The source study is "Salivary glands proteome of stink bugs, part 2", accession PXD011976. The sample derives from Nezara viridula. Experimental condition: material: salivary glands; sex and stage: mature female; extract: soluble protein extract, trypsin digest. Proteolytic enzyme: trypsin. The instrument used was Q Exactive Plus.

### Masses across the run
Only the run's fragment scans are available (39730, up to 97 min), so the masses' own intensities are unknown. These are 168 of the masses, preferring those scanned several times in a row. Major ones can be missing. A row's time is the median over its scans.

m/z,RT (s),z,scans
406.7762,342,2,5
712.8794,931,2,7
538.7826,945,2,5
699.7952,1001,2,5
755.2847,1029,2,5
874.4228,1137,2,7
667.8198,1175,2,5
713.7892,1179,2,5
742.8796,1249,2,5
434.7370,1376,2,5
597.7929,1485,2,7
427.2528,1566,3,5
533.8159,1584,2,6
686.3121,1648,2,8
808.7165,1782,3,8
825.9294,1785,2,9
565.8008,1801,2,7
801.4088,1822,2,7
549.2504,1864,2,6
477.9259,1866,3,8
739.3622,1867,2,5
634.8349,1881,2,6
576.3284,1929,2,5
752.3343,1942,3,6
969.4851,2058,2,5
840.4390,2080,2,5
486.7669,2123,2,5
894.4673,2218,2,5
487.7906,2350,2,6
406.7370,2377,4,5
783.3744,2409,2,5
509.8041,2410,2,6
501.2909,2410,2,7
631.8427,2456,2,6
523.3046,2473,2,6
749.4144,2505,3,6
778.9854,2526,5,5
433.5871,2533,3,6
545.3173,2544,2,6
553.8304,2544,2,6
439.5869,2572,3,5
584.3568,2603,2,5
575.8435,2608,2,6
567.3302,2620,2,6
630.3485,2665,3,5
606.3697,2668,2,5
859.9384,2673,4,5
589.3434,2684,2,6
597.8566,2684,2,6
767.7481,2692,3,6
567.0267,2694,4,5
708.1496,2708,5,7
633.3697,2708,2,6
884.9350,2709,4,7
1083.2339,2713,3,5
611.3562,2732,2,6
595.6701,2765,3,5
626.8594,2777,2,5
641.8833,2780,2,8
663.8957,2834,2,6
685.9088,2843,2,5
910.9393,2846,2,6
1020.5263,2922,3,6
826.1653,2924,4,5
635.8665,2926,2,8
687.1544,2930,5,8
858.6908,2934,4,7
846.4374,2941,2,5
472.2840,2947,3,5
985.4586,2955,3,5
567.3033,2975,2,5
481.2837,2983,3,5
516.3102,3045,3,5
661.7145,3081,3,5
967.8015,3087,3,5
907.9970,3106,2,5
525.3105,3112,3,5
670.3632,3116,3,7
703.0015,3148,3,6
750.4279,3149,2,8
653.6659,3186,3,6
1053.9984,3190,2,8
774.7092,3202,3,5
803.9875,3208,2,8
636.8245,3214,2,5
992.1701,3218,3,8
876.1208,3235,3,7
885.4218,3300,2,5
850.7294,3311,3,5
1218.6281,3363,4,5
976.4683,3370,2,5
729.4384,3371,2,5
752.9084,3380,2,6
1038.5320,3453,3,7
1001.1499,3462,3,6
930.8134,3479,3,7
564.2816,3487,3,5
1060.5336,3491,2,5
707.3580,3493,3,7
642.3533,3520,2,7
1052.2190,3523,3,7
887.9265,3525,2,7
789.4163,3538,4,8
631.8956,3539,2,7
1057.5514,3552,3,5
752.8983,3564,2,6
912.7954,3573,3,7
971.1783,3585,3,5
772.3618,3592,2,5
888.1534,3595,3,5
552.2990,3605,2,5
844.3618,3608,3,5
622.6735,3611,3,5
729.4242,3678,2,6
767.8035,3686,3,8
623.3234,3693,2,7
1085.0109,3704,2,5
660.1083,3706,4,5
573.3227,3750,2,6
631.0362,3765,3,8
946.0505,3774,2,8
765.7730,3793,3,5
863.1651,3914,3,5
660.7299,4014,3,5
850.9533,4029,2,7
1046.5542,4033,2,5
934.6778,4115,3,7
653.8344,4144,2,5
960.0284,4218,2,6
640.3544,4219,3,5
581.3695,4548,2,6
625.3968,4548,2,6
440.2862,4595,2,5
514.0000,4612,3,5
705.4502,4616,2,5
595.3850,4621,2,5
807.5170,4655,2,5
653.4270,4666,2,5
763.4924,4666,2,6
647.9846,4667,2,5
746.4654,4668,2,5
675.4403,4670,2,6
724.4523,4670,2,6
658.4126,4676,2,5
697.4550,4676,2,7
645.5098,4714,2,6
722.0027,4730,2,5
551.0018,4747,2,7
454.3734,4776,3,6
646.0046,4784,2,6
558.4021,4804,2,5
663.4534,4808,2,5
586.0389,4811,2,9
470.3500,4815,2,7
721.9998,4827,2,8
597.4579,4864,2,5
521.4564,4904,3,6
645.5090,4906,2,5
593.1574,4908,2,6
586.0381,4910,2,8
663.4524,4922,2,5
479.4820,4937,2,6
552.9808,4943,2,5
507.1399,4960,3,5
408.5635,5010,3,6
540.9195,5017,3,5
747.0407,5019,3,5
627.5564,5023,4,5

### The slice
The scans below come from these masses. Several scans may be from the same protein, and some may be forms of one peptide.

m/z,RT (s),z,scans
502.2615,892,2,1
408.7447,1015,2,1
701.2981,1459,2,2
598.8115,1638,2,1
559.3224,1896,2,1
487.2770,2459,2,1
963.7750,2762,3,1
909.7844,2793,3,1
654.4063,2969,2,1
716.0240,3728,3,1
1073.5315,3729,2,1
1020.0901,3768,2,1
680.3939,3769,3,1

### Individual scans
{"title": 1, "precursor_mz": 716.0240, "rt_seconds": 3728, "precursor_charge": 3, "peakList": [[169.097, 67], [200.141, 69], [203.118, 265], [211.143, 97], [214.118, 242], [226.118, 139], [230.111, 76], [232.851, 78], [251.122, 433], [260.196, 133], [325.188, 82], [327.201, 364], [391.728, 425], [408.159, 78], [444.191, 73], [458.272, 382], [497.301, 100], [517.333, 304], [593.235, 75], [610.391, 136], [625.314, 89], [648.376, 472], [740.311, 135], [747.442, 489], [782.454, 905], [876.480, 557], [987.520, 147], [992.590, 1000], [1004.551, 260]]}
Candidate: FMEQGFLSTTQEVMSGILK (99%)
Peak labels: 260.196 -> y2; 517.333 -> y5; 648.376 -> y6; 747.442 -> y7; 876.480 -> y8; 1004.551 -> y9; 408.159 -> b3; 593.235 -> b5; 740.311 -> b6; 987.520 -> y9-NH3; 251.122 -> a2; 230.111 -> int. TQ

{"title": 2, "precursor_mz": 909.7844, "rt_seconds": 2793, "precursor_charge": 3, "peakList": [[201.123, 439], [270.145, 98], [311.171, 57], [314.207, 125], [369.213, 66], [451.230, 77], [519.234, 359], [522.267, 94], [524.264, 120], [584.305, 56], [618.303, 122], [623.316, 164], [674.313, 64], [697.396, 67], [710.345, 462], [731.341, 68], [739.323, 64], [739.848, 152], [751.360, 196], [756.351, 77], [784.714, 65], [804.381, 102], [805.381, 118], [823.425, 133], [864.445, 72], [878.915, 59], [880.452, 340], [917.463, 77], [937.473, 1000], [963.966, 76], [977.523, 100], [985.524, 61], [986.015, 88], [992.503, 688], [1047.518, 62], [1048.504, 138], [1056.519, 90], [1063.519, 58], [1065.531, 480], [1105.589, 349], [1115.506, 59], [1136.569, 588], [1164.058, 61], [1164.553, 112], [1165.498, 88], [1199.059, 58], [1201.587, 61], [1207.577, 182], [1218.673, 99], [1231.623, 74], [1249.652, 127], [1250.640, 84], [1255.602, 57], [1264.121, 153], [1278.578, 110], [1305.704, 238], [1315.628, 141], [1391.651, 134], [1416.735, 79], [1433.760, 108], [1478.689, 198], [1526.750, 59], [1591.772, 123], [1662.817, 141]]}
Candidate: SILSSEGLNHYNYLAQGGLSTAFER (99%)
Peak labels: 451.230 -> y3; 522.267 -> y4; 623.316 -> y5; 710.345 -> y6; 823.425 -> y7; 880.452 -> y8; 937.473 -> y9; 1065.531 -> y10; 1136.569 -> y11; 1249.652 -> y12; 1526.750 -> y14; 1164.058 -> y21^2+; 1207.577 -> y22^2+; 805.381 -> y22^3+; 1264.121 -> y23^2+; 201.123 -> b2; 314.207 -> b3; 1201.587 -> b11; 1315.628 -> b12; 1478.689 -> b13; 739.848 -> b13^2+; 1591.772 -> b14; 1662.817 -> b15; 1047.518 -> y10-H2O; 1048.504 -> y10-NH3; 524.264 -> y10-H2O^2+; 1199.059 -> y22-NH3^2+; 1255.602 -> y23-NH3^2+; 731.341 -> b13-NH3^2+; 1164.553 -> y21^2+ M+1
Further peaks fit a co-eluting peptide: ISSVQSIIPALEYANSK, charge 2, m/z 910.50; its peaks: 992.503 -> y9; 1105.589 -> y10; 1218.673 -> y11; 1305.704 -> y12; 1433.760 -> y13

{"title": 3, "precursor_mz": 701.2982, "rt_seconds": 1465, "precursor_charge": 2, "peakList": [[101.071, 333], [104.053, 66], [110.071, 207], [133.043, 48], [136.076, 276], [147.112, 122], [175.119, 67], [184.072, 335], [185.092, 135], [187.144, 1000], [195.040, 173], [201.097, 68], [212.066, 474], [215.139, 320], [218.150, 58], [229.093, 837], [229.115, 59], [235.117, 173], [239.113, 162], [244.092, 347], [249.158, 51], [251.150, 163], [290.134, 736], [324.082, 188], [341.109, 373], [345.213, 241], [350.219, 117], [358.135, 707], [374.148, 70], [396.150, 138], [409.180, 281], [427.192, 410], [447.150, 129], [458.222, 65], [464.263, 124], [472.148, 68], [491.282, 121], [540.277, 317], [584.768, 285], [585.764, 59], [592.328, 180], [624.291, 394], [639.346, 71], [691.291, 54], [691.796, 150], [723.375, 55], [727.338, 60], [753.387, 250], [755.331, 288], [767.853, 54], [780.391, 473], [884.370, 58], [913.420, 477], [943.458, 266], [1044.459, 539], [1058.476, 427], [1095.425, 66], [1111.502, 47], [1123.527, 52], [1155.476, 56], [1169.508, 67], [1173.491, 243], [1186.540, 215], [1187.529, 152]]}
Candidate: NNEMC[Carbamidomethyl]NVLHPSS (99%)
Peak labels: 290.134 -> y3; 427.192 -> y4; 540.277 -> y5; 639.346 -> y6; 753.387 -> y7; 913.420 -> y8; 1044.459 -> y9; 1173.491 -> y10; 229.093 -> b2; 358.135 -> b3; 409.180 -> y4-H2O; 212.066 -> b2-NH3; 341.109 -> b3-NH3; 472.148 -> b4-NH3; 1095.425 -> b9-NH3; 201.097 -> a2; 185.092 -> int. PS; 235.117 -> int. HP; 244.092 -> int. NE; 251.150 -> int. LH; 350.219 -> int. VLH; 374.148 -> int. C[Carbamidomethyl]NV; 464.263 -> int. NVLH; 104.053 -> Imm-M; 110.071 -> Imm-H; 133.043 -> Imm-C(cam)

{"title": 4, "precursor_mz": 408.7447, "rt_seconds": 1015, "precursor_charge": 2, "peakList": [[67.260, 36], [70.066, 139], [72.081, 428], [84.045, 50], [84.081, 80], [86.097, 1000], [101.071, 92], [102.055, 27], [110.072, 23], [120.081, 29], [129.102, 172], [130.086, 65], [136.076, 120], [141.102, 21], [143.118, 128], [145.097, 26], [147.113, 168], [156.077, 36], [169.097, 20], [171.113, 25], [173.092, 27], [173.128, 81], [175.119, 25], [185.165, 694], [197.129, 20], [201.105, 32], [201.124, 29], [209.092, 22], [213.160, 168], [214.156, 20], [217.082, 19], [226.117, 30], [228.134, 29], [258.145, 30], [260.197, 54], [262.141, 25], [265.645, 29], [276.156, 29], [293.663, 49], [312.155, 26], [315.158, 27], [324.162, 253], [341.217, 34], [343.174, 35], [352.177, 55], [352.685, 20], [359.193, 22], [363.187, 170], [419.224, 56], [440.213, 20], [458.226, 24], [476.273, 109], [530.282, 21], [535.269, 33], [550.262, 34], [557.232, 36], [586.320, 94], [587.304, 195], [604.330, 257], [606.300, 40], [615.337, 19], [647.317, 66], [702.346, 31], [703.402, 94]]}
Candidate: LVQISEK (95%)
Peak labels: 147.113 -> y1; 276.156 -> y2; 363.187 -> y3; 476.273 -> y4; 604.330 -> y5; 703.402 -> y6; 213.160 -> b2; 341.217 -> b3; 129.102 -> y1-H2O; 130.086 -> y1-NH3; 258.145 -> y2-H2O; 586.320 -> y5-H2O; 587.304 -> y5-NH3; 293.663 -> y5-H2O^2+; 185.165 -> a2; 173.128 -> int. IS-CO; 201.124 -> int. IS; 217.082 -> int. SE; 228.134 -> int. VQ; 458.226 -> int. QISE; 72.081 -> Imm-V; 84.045 -> Imm-E-H2O; 84.081 -> Imm-K-NH3; 86.097 -> Imm-L/I; 101.071 -> Imm-Q; 102.055 -> Imm-E

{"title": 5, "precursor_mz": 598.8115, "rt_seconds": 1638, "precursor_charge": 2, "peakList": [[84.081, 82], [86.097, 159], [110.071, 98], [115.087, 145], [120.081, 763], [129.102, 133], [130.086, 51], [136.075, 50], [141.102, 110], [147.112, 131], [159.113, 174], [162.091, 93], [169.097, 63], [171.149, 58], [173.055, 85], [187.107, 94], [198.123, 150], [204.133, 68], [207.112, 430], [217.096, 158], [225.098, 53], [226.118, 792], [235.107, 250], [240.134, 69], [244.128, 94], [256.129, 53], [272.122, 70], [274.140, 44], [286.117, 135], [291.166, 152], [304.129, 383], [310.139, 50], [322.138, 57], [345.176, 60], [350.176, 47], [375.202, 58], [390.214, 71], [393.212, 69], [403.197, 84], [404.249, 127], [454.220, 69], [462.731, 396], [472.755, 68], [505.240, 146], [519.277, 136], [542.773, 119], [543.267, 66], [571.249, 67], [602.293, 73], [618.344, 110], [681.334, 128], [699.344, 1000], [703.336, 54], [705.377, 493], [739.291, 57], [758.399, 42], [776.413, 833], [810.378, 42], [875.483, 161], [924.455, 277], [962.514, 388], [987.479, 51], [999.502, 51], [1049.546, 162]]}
Candidate: FSSVASVDLSGK (99%)
Peak labels: 147.112 -> y1; 204.133 -> y2; 291.166 -> y3; 404.249 -> y4; 519.277 -> y5; 618.344 -> y6; 705.377 -> y7; 776.413 -> y8; 875.483 -> y9; 962.514 -> y10; 1049.546 -> y11; 235.107 -> b2; 322.138 -> b3; 129.102 -> y1-H2O; 130.086 -> y1-NH3; 187.107 -> y2-NH3; 274.140 -> y3-NH3; 758.399 -> y8-H2O; 472.755 -> y10-H2O^2+; 217.096 -> b2-H2O; 304.129 -> b3-H2O; 403.197 -> b4-H2O; 207.112 -> a2; 345.176 -> int. SSVA; 84.081 -> Imm-K-NH3; 86.097 -> Imm-L/I; 120.081 -> Imm-F

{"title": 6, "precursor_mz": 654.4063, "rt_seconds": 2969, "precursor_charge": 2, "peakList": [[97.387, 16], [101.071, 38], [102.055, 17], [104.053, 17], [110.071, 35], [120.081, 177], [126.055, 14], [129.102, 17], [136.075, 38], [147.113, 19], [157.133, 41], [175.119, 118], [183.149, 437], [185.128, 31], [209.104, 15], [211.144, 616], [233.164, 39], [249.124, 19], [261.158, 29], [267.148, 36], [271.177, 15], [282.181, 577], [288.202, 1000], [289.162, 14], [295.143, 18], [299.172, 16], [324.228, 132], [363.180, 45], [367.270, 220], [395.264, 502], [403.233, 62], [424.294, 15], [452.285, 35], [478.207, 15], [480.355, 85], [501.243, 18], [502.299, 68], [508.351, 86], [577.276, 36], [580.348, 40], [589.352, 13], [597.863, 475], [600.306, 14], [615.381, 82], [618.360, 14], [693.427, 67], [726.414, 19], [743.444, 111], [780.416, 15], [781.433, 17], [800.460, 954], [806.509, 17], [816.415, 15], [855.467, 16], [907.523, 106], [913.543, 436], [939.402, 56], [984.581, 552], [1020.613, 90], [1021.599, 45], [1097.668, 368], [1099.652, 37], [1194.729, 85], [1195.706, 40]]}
Candidate: IPLAIGQIVDIR (99%)
Peak labels: 175.119 -> y1; 288.202 -> y2; 403.233 -> y3; 502.299 -> y4; 615.381 -> y5; 743.444 -> y6; 800.460 -> y7; 913.543 -> y8; 984.581 -> y9; 1097.668 -> y10; 1194.729 -> y11; 597.863 -> y11^2+; 211.144 -> b2; 324.228 -> b3; 395.264 -> b4; 508.351 -> b5; 693.427 -> b7; 806.509 -> b8; 1020.613 -> b10; 271.177 -> y2-NH3; 726.414 -> y6-NH3; 589.352 -> y11-NH3^2+; 183.149 -> a2; 367.270 -> a4; 480.355 -> a5; 157.133 -> int. LA-CO; 185.128 -> int. LA; 282.181 -> int. PLA; 299.172 -> int. IGQ; 452.285 -> int. PLAIG; 580.348 -> int. PLAIGQ; 101.071 -> Imm-Q

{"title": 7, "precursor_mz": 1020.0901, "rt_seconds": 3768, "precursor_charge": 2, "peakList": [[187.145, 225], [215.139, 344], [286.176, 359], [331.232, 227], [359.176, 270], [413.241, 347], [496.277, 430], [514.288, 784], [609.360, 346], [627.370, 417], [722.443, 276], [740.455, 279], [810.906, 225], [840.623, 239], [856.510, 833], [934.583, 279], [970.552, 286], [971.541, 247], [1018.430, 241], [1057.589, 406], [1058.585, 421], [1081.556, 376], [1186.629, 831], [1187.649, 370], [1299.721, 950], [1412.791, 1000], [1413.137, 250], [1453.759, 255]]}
Candidate: TIALDILLESNPTDLVLAK (99%)
Peak labels: 331.232 -> y3; 856.510 -> y8; 970.552 -> y9; 1057.589 -> y10; 1186.629 -> y11; 1299.721 -> y12; 1412.791 -> y13; 215.139 -> b2; 286.176 -> b3; 514.288 -> b5; 627.370 -> b6; 740.455 -> b7; 496.277 -> b5-H2O; 609.360 -> b6-H2O; 722.443 -> b7-H2O; 187.145 -> a2; 413.241 -> int. IALD; 1058.585 -> y10 M+1

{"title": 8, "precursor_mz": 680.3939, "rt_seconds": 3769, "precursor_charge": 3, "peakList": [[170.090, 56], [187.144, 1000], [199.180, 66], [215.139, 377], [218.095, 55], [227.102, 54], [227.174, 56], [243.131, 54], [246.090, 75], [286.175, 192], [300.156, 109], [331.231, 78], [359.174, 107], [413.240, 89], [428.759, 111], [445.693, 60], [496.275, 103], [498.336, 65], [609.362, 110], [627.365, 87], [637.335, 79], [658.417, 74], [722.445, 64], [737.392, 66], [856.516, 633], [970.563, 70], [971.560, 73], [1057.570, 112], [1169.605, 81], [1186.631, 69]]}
The same neutral mass as scan 7, in a different charge state and at about the same time. The peaks in common include scan 7's b2, b3, b6, y3, y8, y9, y10 and y11.
Candidate: TIALDILLESNPTDLVLAK (99%)
Peak labels: 331.231 -> y3; 658.417 -> y6; 856.516 -> y8; 428.759 -> y8^2+; 970.563 -> y9; 1057.570 -> y10; 1186.631 -> y11; 215.139 -> b2; 286.175 -> b3; 627.365 -> b6; 1169.605 -> y11-NH3; 496.275 -> b5-H2O; 609.362 -> b6-H2O; 722.445 -> b7-H2O; 187.144 -> a2; 199.180 -> int. IL-CO; 227.174 -> int. IL; 243.131 -> int. LE; 300.156 -> int. ALD; 413.240 -> int. IALD; 971.560 -> y9 M+1

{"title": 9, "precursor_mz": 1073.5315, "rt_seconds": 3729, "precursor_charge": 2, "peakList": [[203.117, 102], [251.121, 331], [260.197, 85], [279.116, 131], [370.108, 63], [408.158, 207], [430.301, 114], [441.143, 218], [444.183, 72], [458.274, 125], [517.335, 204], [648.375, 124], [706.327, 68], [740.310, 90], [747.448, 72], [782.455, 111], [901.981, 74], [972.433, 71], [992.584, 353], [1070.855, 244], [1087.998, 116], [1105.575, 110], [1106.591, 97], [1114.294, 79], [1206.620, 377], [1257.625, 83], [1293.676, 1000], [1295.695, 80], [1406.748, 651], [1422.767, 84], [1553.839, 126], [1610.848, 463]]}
The same neutral mass as scan 1, in a different charge state and at about the same time. The peaks in common include that scan's b3, b6, y2, y5, y6 and y7.
Candidate: FMEQGFLSTTQEVMSGILK (99%)
Peak labels: 260.197 -> y2; 430.301 -> y4; 517.335 -> y5; 648.375 -> y6; 747.448 -> y7; 1293.676 -> y12; 1406.748 -> y13; 1553.839 -> y14; 1610.848 -> y15; 279.116 -> b2; 408.158 -> b3; 740.310 -> b6; 251.121 -> a2

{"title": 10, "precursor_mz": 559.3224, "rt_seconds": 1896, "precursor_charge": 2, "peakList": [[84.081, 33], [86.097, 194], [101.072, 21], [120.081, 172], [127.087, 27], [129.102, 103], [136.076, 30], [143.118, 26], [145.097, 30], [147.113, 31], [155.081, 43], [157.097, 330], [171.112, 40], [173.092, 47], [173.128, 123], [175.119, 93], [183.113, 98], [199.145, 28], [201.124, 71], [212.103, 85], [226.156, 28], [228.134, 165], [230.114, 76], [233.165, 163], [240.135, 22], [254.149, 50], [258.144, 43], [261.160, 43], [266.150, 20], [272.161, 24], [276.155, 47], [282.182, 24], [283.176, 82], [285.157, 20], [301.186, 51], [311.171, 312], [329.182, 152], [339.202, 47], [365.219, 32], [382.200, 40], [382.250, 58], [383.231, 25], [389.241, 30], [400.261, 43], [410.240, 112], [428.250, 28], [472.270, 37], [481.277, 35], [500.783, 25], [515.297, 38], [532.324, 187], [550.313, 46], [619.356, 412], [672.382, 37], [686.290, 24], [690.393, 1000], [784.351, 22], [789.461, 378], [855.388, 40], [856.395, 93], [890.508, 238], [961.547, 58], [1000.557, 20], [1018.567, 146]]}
Candidate: VGATVASPFIR (99%)
Peak labels: 175.119 -> y1; 532.324 -> y4; 619.356 -> y5; 690.393 -> y6; 789.461 -> y7; 890.508 -> y8; 961.547 -> y9; 481.277 -> y9^2+; 1018.567 -> y10; 157.097 -> b2; 228.134 -> b3; 329.182 -> b4; 428.250 -> b5; 515.297 -> y4-NH3; 672.382 -> y6-H2O; 472.270 -> y9-H2O^2+; 1000.557 -> y10-H2O; 500.783 -> y10-H2O^2+; 311.171 -> b4-H2O; 410.240 -> b5-H2O; 129.102 -> a2; 301.186 -> a4; 550.313 -> parent-H2O^2+; 143.118 -> int. VA-CO; 145.097 -> int. AT-CO; 155.081 -> int. AT-H2O; 171.112 -> int. VA; 173.092 -> int. AT; 173.128 -> int. TV-CO; 183.113 -> int. TV-H2O; 201.124 -> int. TV; 212.103 -> int. GAT-H2O; 230.114 -> int. GAT; 233.165 -> int. FI-CO; 240.135 -> int. VAS-H2O; 254.149 -> int. ATV-H2O; 258.144 -> int. VAS; 261.160 -> int. FI; 272.161 -> int. ATV; 86.097 -> Imm-L/I; 120.081 -> Imm-F

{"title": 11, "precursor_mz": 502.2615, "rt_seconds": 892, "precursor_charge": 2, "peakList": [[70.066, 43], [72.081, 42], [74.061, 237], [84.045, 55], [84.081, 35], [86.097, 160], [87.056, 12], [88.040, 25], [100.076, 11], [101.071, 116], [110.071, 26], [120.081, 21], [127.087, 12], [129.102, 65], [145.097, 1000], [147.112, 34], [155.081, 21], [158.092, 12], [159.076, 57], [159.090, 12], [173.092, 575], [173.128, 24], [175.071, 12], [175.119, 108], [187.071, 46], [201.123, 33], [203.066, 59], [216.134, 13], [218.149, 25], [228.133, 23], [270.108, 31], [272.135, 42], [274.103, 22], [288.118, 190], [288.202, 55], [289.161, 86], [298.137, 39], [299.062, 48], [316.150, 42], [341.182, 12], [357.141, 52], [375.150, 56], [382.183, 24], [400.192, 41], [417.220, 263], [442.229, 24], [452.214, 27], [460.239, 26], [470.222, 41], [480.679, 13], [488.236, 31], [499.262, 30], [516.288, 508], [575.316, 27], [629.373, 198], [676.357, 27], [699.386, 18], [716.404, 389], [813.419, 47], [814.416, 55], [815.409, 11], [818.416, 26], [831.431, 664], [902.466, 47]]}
Candidate: TADSLVQNR (99%)
Peak labels: 175.119 -> y1; 289.161 -> y2; 417.220 -> y3; 516.288 -> y4; 629.373 -> y5; 716.404 -> y6; 831.431 -> y7; 902.466 -> y8; 173.092 -> b2; 288.118 -> b3; 375.150 -> b4; 488.236 -> b5; 158.092 -> y1-NH3; 272.135 -> y2-NH3; 400.192 -> y3-NH3; 499.262 -> y4-NH3; 813.419 -> y7-H2O; 155.081 -> b2-H2O; 270.108 -> b3-H2O; 357.141 -> b4-H2O; 470.222 -> b5-H2O; 74.061 -> a1; 145.097 -> a2; 460.239 -> a5; 159.076 -> int. AD-CO; 173.128 -> int. SL-CO; 175.071 -> int. DS-CO; 187.071 -> int. AD; 201.123 -> int. SL; 203.066 -> int. DS; 228.133 -> int. VQ; 274.103 -> int. ADS; 298.137 -> int. DSL-H2O; 316.150 -> int. DSL; 72.081 -> Imm-V; 84.045 -> Imm-Q-NH3; 86.097 -> Imm-L/I; 87.056 -> Imm-N; 88.040 -> Imm-D; 101.071 -> Imm-Q

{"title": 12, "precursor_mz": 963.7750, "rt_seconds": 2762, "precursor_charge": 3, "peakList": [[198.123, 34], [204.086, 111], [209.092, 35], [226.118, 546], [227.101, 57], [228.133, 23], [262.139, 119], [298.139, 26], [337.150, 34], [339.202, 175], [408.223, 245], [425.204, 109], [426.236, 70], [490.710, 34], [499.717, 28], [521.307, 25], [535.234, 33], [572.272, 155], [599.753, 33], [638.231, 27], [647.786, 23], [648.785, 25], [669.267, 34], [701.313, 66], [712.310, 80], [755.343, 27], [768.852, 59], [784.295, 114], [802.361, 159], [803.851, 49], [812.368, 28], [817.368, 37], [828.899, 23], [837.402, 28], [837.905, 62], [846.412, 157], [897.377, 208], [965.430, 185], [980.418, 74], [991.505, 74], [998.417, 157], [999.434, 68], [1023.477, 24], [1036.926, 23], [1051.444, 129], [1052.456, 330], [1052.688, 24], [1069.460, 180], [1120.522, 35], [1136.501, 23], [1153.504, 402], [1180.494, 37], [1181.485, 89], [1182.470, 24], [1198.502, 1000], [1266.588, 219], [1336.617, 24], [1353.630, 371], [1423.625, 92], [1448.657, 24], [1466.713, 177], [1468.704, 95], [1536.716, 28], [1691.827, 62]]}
Candidate: C[Carbamidomethyl]EIEHDITAEPQLSLTSYTEFYDK (99%)
Peak labels: 262.139 -> y2; 425.204 -> y3; 572.272 -> y4; 701.313 -> y5; 802.361 -> y6; 965.430 -> y7; 1052.456 -> y8; 1153.504 -> y9; 1266.588 -> y10; 1353.630 -> y11; 1466.713 -> y12; 1691.827 -> y14; 846.412 -> y14^2+; 669.267 -> b5; 784.295 -> b6; 897.377 -> b7; 998.417 -> b8; 499.717 -> b8^2+; 1069.460 -> b9; 535.234 -> b9^2+; 1198.502 -> b10; 599.753 -> b10^2+; 1423.625 -> b12; 712.310 -> b12^2+; 768.852 -> b13^2+; 812.368 -> b14^2+; 837.402 -> y14-H2O^2+; 837.905 -> y14-NH3^2+; 980.418 -> b8-H2O; 490.710 -> b8-H2O^2+; 1051.444 -> b9-H2O; 1180.494 -> b10-H2O; 803.851 -> b14-NH3^2+; 198.123 -> int. PQ-CO; 209.092 -> int. EP-H2O; 226.118 -> int. PQ; 227.101 -> int. EP; 298.139 -> int. AEP; 339.202 -> int. PQL; 426.236 -> int. PQLS

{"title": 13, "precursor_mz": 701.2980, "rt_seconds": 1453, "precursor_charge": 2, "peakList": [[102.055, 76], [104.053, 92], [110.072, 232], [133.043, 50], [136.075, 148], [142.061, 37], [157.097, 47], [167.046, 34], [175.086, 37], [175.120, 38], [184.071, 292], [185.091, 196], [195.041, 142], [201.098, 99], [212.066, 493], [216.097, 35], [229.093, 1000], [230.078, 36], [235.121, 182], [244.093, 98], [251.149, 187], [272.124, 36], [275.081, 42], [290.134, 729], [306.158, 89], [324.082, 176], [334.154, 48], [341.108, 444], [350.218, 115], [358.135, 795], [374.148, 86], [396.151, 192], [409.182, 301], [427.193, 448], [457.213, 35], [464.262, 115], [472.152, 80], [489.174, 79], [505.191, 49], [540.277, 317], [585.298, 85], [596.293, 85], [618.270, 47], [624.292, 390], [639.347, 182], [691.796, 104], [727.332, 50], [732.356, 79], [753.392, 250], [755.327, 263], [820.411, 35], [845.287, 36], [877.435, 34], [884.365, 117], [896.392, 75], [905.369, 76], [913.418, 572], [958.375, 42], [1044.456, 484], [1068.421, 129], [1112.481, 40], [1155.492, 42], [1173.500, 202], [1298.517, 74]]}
Same precursor as scan 3 and at about the same time. Recurring here: that scan's y3, y4, y5, y6, y7, y8, y9 and y10.
Candidate: NNEMC[Carbamidomethyl]NVLHPSS (99%)
Peak labels: 290.134 -> y3; 427.193 -> y4; 540.277 -> y5; 639.347 -> y6; 753.392 -> y7; 913.418 -> y8; 457.213 -> y8^2+; 1044.456 -> y9; 1173.500 -> y10; 229.093 -> b2; 358.135 -> b3; 489.174 -> b4; 272.124 -> y3-H2O; 409.182 -> y4-H2O; 896.392 -> y8-NH3; 1155.492 -> y10-H2O; 212.066 -> b2-NH3; 341.108 -> b3-NH3; 472.152 -> b4-NH3; 845.287 -> b7-NH3; 958.375 -> b8-NH3; 201.098 -> a2; 157.097 -> int. PS-CO; 185.091 -> int. PS; 216.097 -> int. NE-CO; 235.121 -> int. HP; 244.093 -> int. NE; 251.149 -> int. LH; 275.081 -> int. C[Carbamidomethyl]N; 350.218 -> int. VLH; 374.148 -> int. C[Carbamidomethyl]NV; 464.262 -> int. NVLH; 505.191 -> int. MC[Carbamidomethyl]NV; 102.055 -> Imm-E; 104.053 -> Imm-M; 110.072 -> Imm-H; 133.043 -> Imm-C(cam)

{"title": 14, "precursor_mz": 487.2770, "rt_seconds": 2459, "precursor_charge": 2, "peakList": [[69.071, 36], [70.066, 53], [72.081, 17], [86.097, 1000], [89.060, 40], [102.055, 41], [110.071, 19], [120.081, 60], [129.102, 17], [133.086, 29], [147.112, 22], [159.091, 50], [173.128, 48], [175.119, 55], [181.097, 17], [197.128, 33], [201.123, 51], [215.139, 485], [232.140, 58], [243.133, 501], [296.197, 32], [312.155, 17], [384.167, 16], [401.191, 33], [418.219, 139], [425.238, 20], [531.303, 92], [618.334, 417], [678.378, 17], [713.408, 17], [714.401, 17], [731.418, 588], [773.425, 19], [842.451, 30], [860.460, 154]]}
Candidate: IEISLWGR (99%)
Peak labels: 175.119 -> y1; 232.140 -> y2; 418.219 -> y3; 531.303 -> y4; 618.334 -> y5; 731.418 -> y6; 860.460 -> y7; 243.133 -> b2; 401.191 -> y3-NH3; 713.408 -> y6-H2O; 842.451 -> y7-H2O; 425.238 -> b4-H2O; 215.139 -> a2; 173.128 -> int. IS-CO; 201.123 -> int. IS; 86.097 -> Imm-L/I; 102.055 -> Imm-E; 159.091 -> Imm-W

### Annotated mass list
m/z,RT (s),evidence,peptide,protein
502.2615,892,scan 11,TADSLVQNR,Vitellogenin domain-containing protein (A0A9P0HSY0)
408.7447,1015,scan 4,LVQISEK,Vitellogenin domain-containing protein (A0A9P0HSY0)
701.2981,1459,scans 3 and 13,NNEMC[Carbamidomethyl]NVLHPSS,Vitellogenin domain-containing protein (A0A9P0HSY0)
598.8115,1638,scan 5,FSSVASVDLSGK,Vitellogenin domain-containing protein (A0A9P0HSY0)
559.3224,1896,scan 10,VGATVASPFIR,Vitellogenin domain-containing protein (A0A9P0HSY0)
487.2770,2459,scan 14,IEISLWGR,Vitellogenin domain-containing protein (A0A9P0HSY0)
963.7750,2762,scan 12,C[Carbamidomethyl]EIEHDITAEPQLSLTSYTEFYDK,Vitellogenin domain-containing protein (A0A9P0HSY0)
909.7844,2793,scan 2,SILSSEGLNHYNYLAQGGLSTAFER,Vitellogenin domain-containing protein (A0A9P0HSY0)
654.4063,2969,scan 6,IPLAIGQIVDIR,Vitellogenin domain-containing protein (A0A9P0HSY0)
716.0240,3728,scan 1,FMEQGFLSTTQEVMSGILK,Vitellogenin domain-containing protein (A0A9P0HSY0)
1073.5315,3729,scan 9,FMEQGFLSTTQEVMSGILK,Vitellogenin domain-containing protein (A0A9P0HSY0)
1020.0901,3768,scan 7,TIALDILLESNPTDLVLAK,Vitellogenin domain-containing protein (A0A9P0HSY0)
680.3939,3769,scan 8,TIALDILLESNPTDLVLAK,Vitellogenin domain-containing protein (A0A9P0HSY0)

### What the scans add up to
- Scans 1, 2, 3, 4, 5, 6, 7, 8, 9, 10, 11, 12, 13 and 14: 11 peptides of Vitellogenin domain-containing protein (NEZAVI_LOCUS15020, A0A9P0HSY0). These scans cover residues 521-539, 561-567, 577-601, 603-621, 718-758, 765-799 and 851-862 of its 862 residues.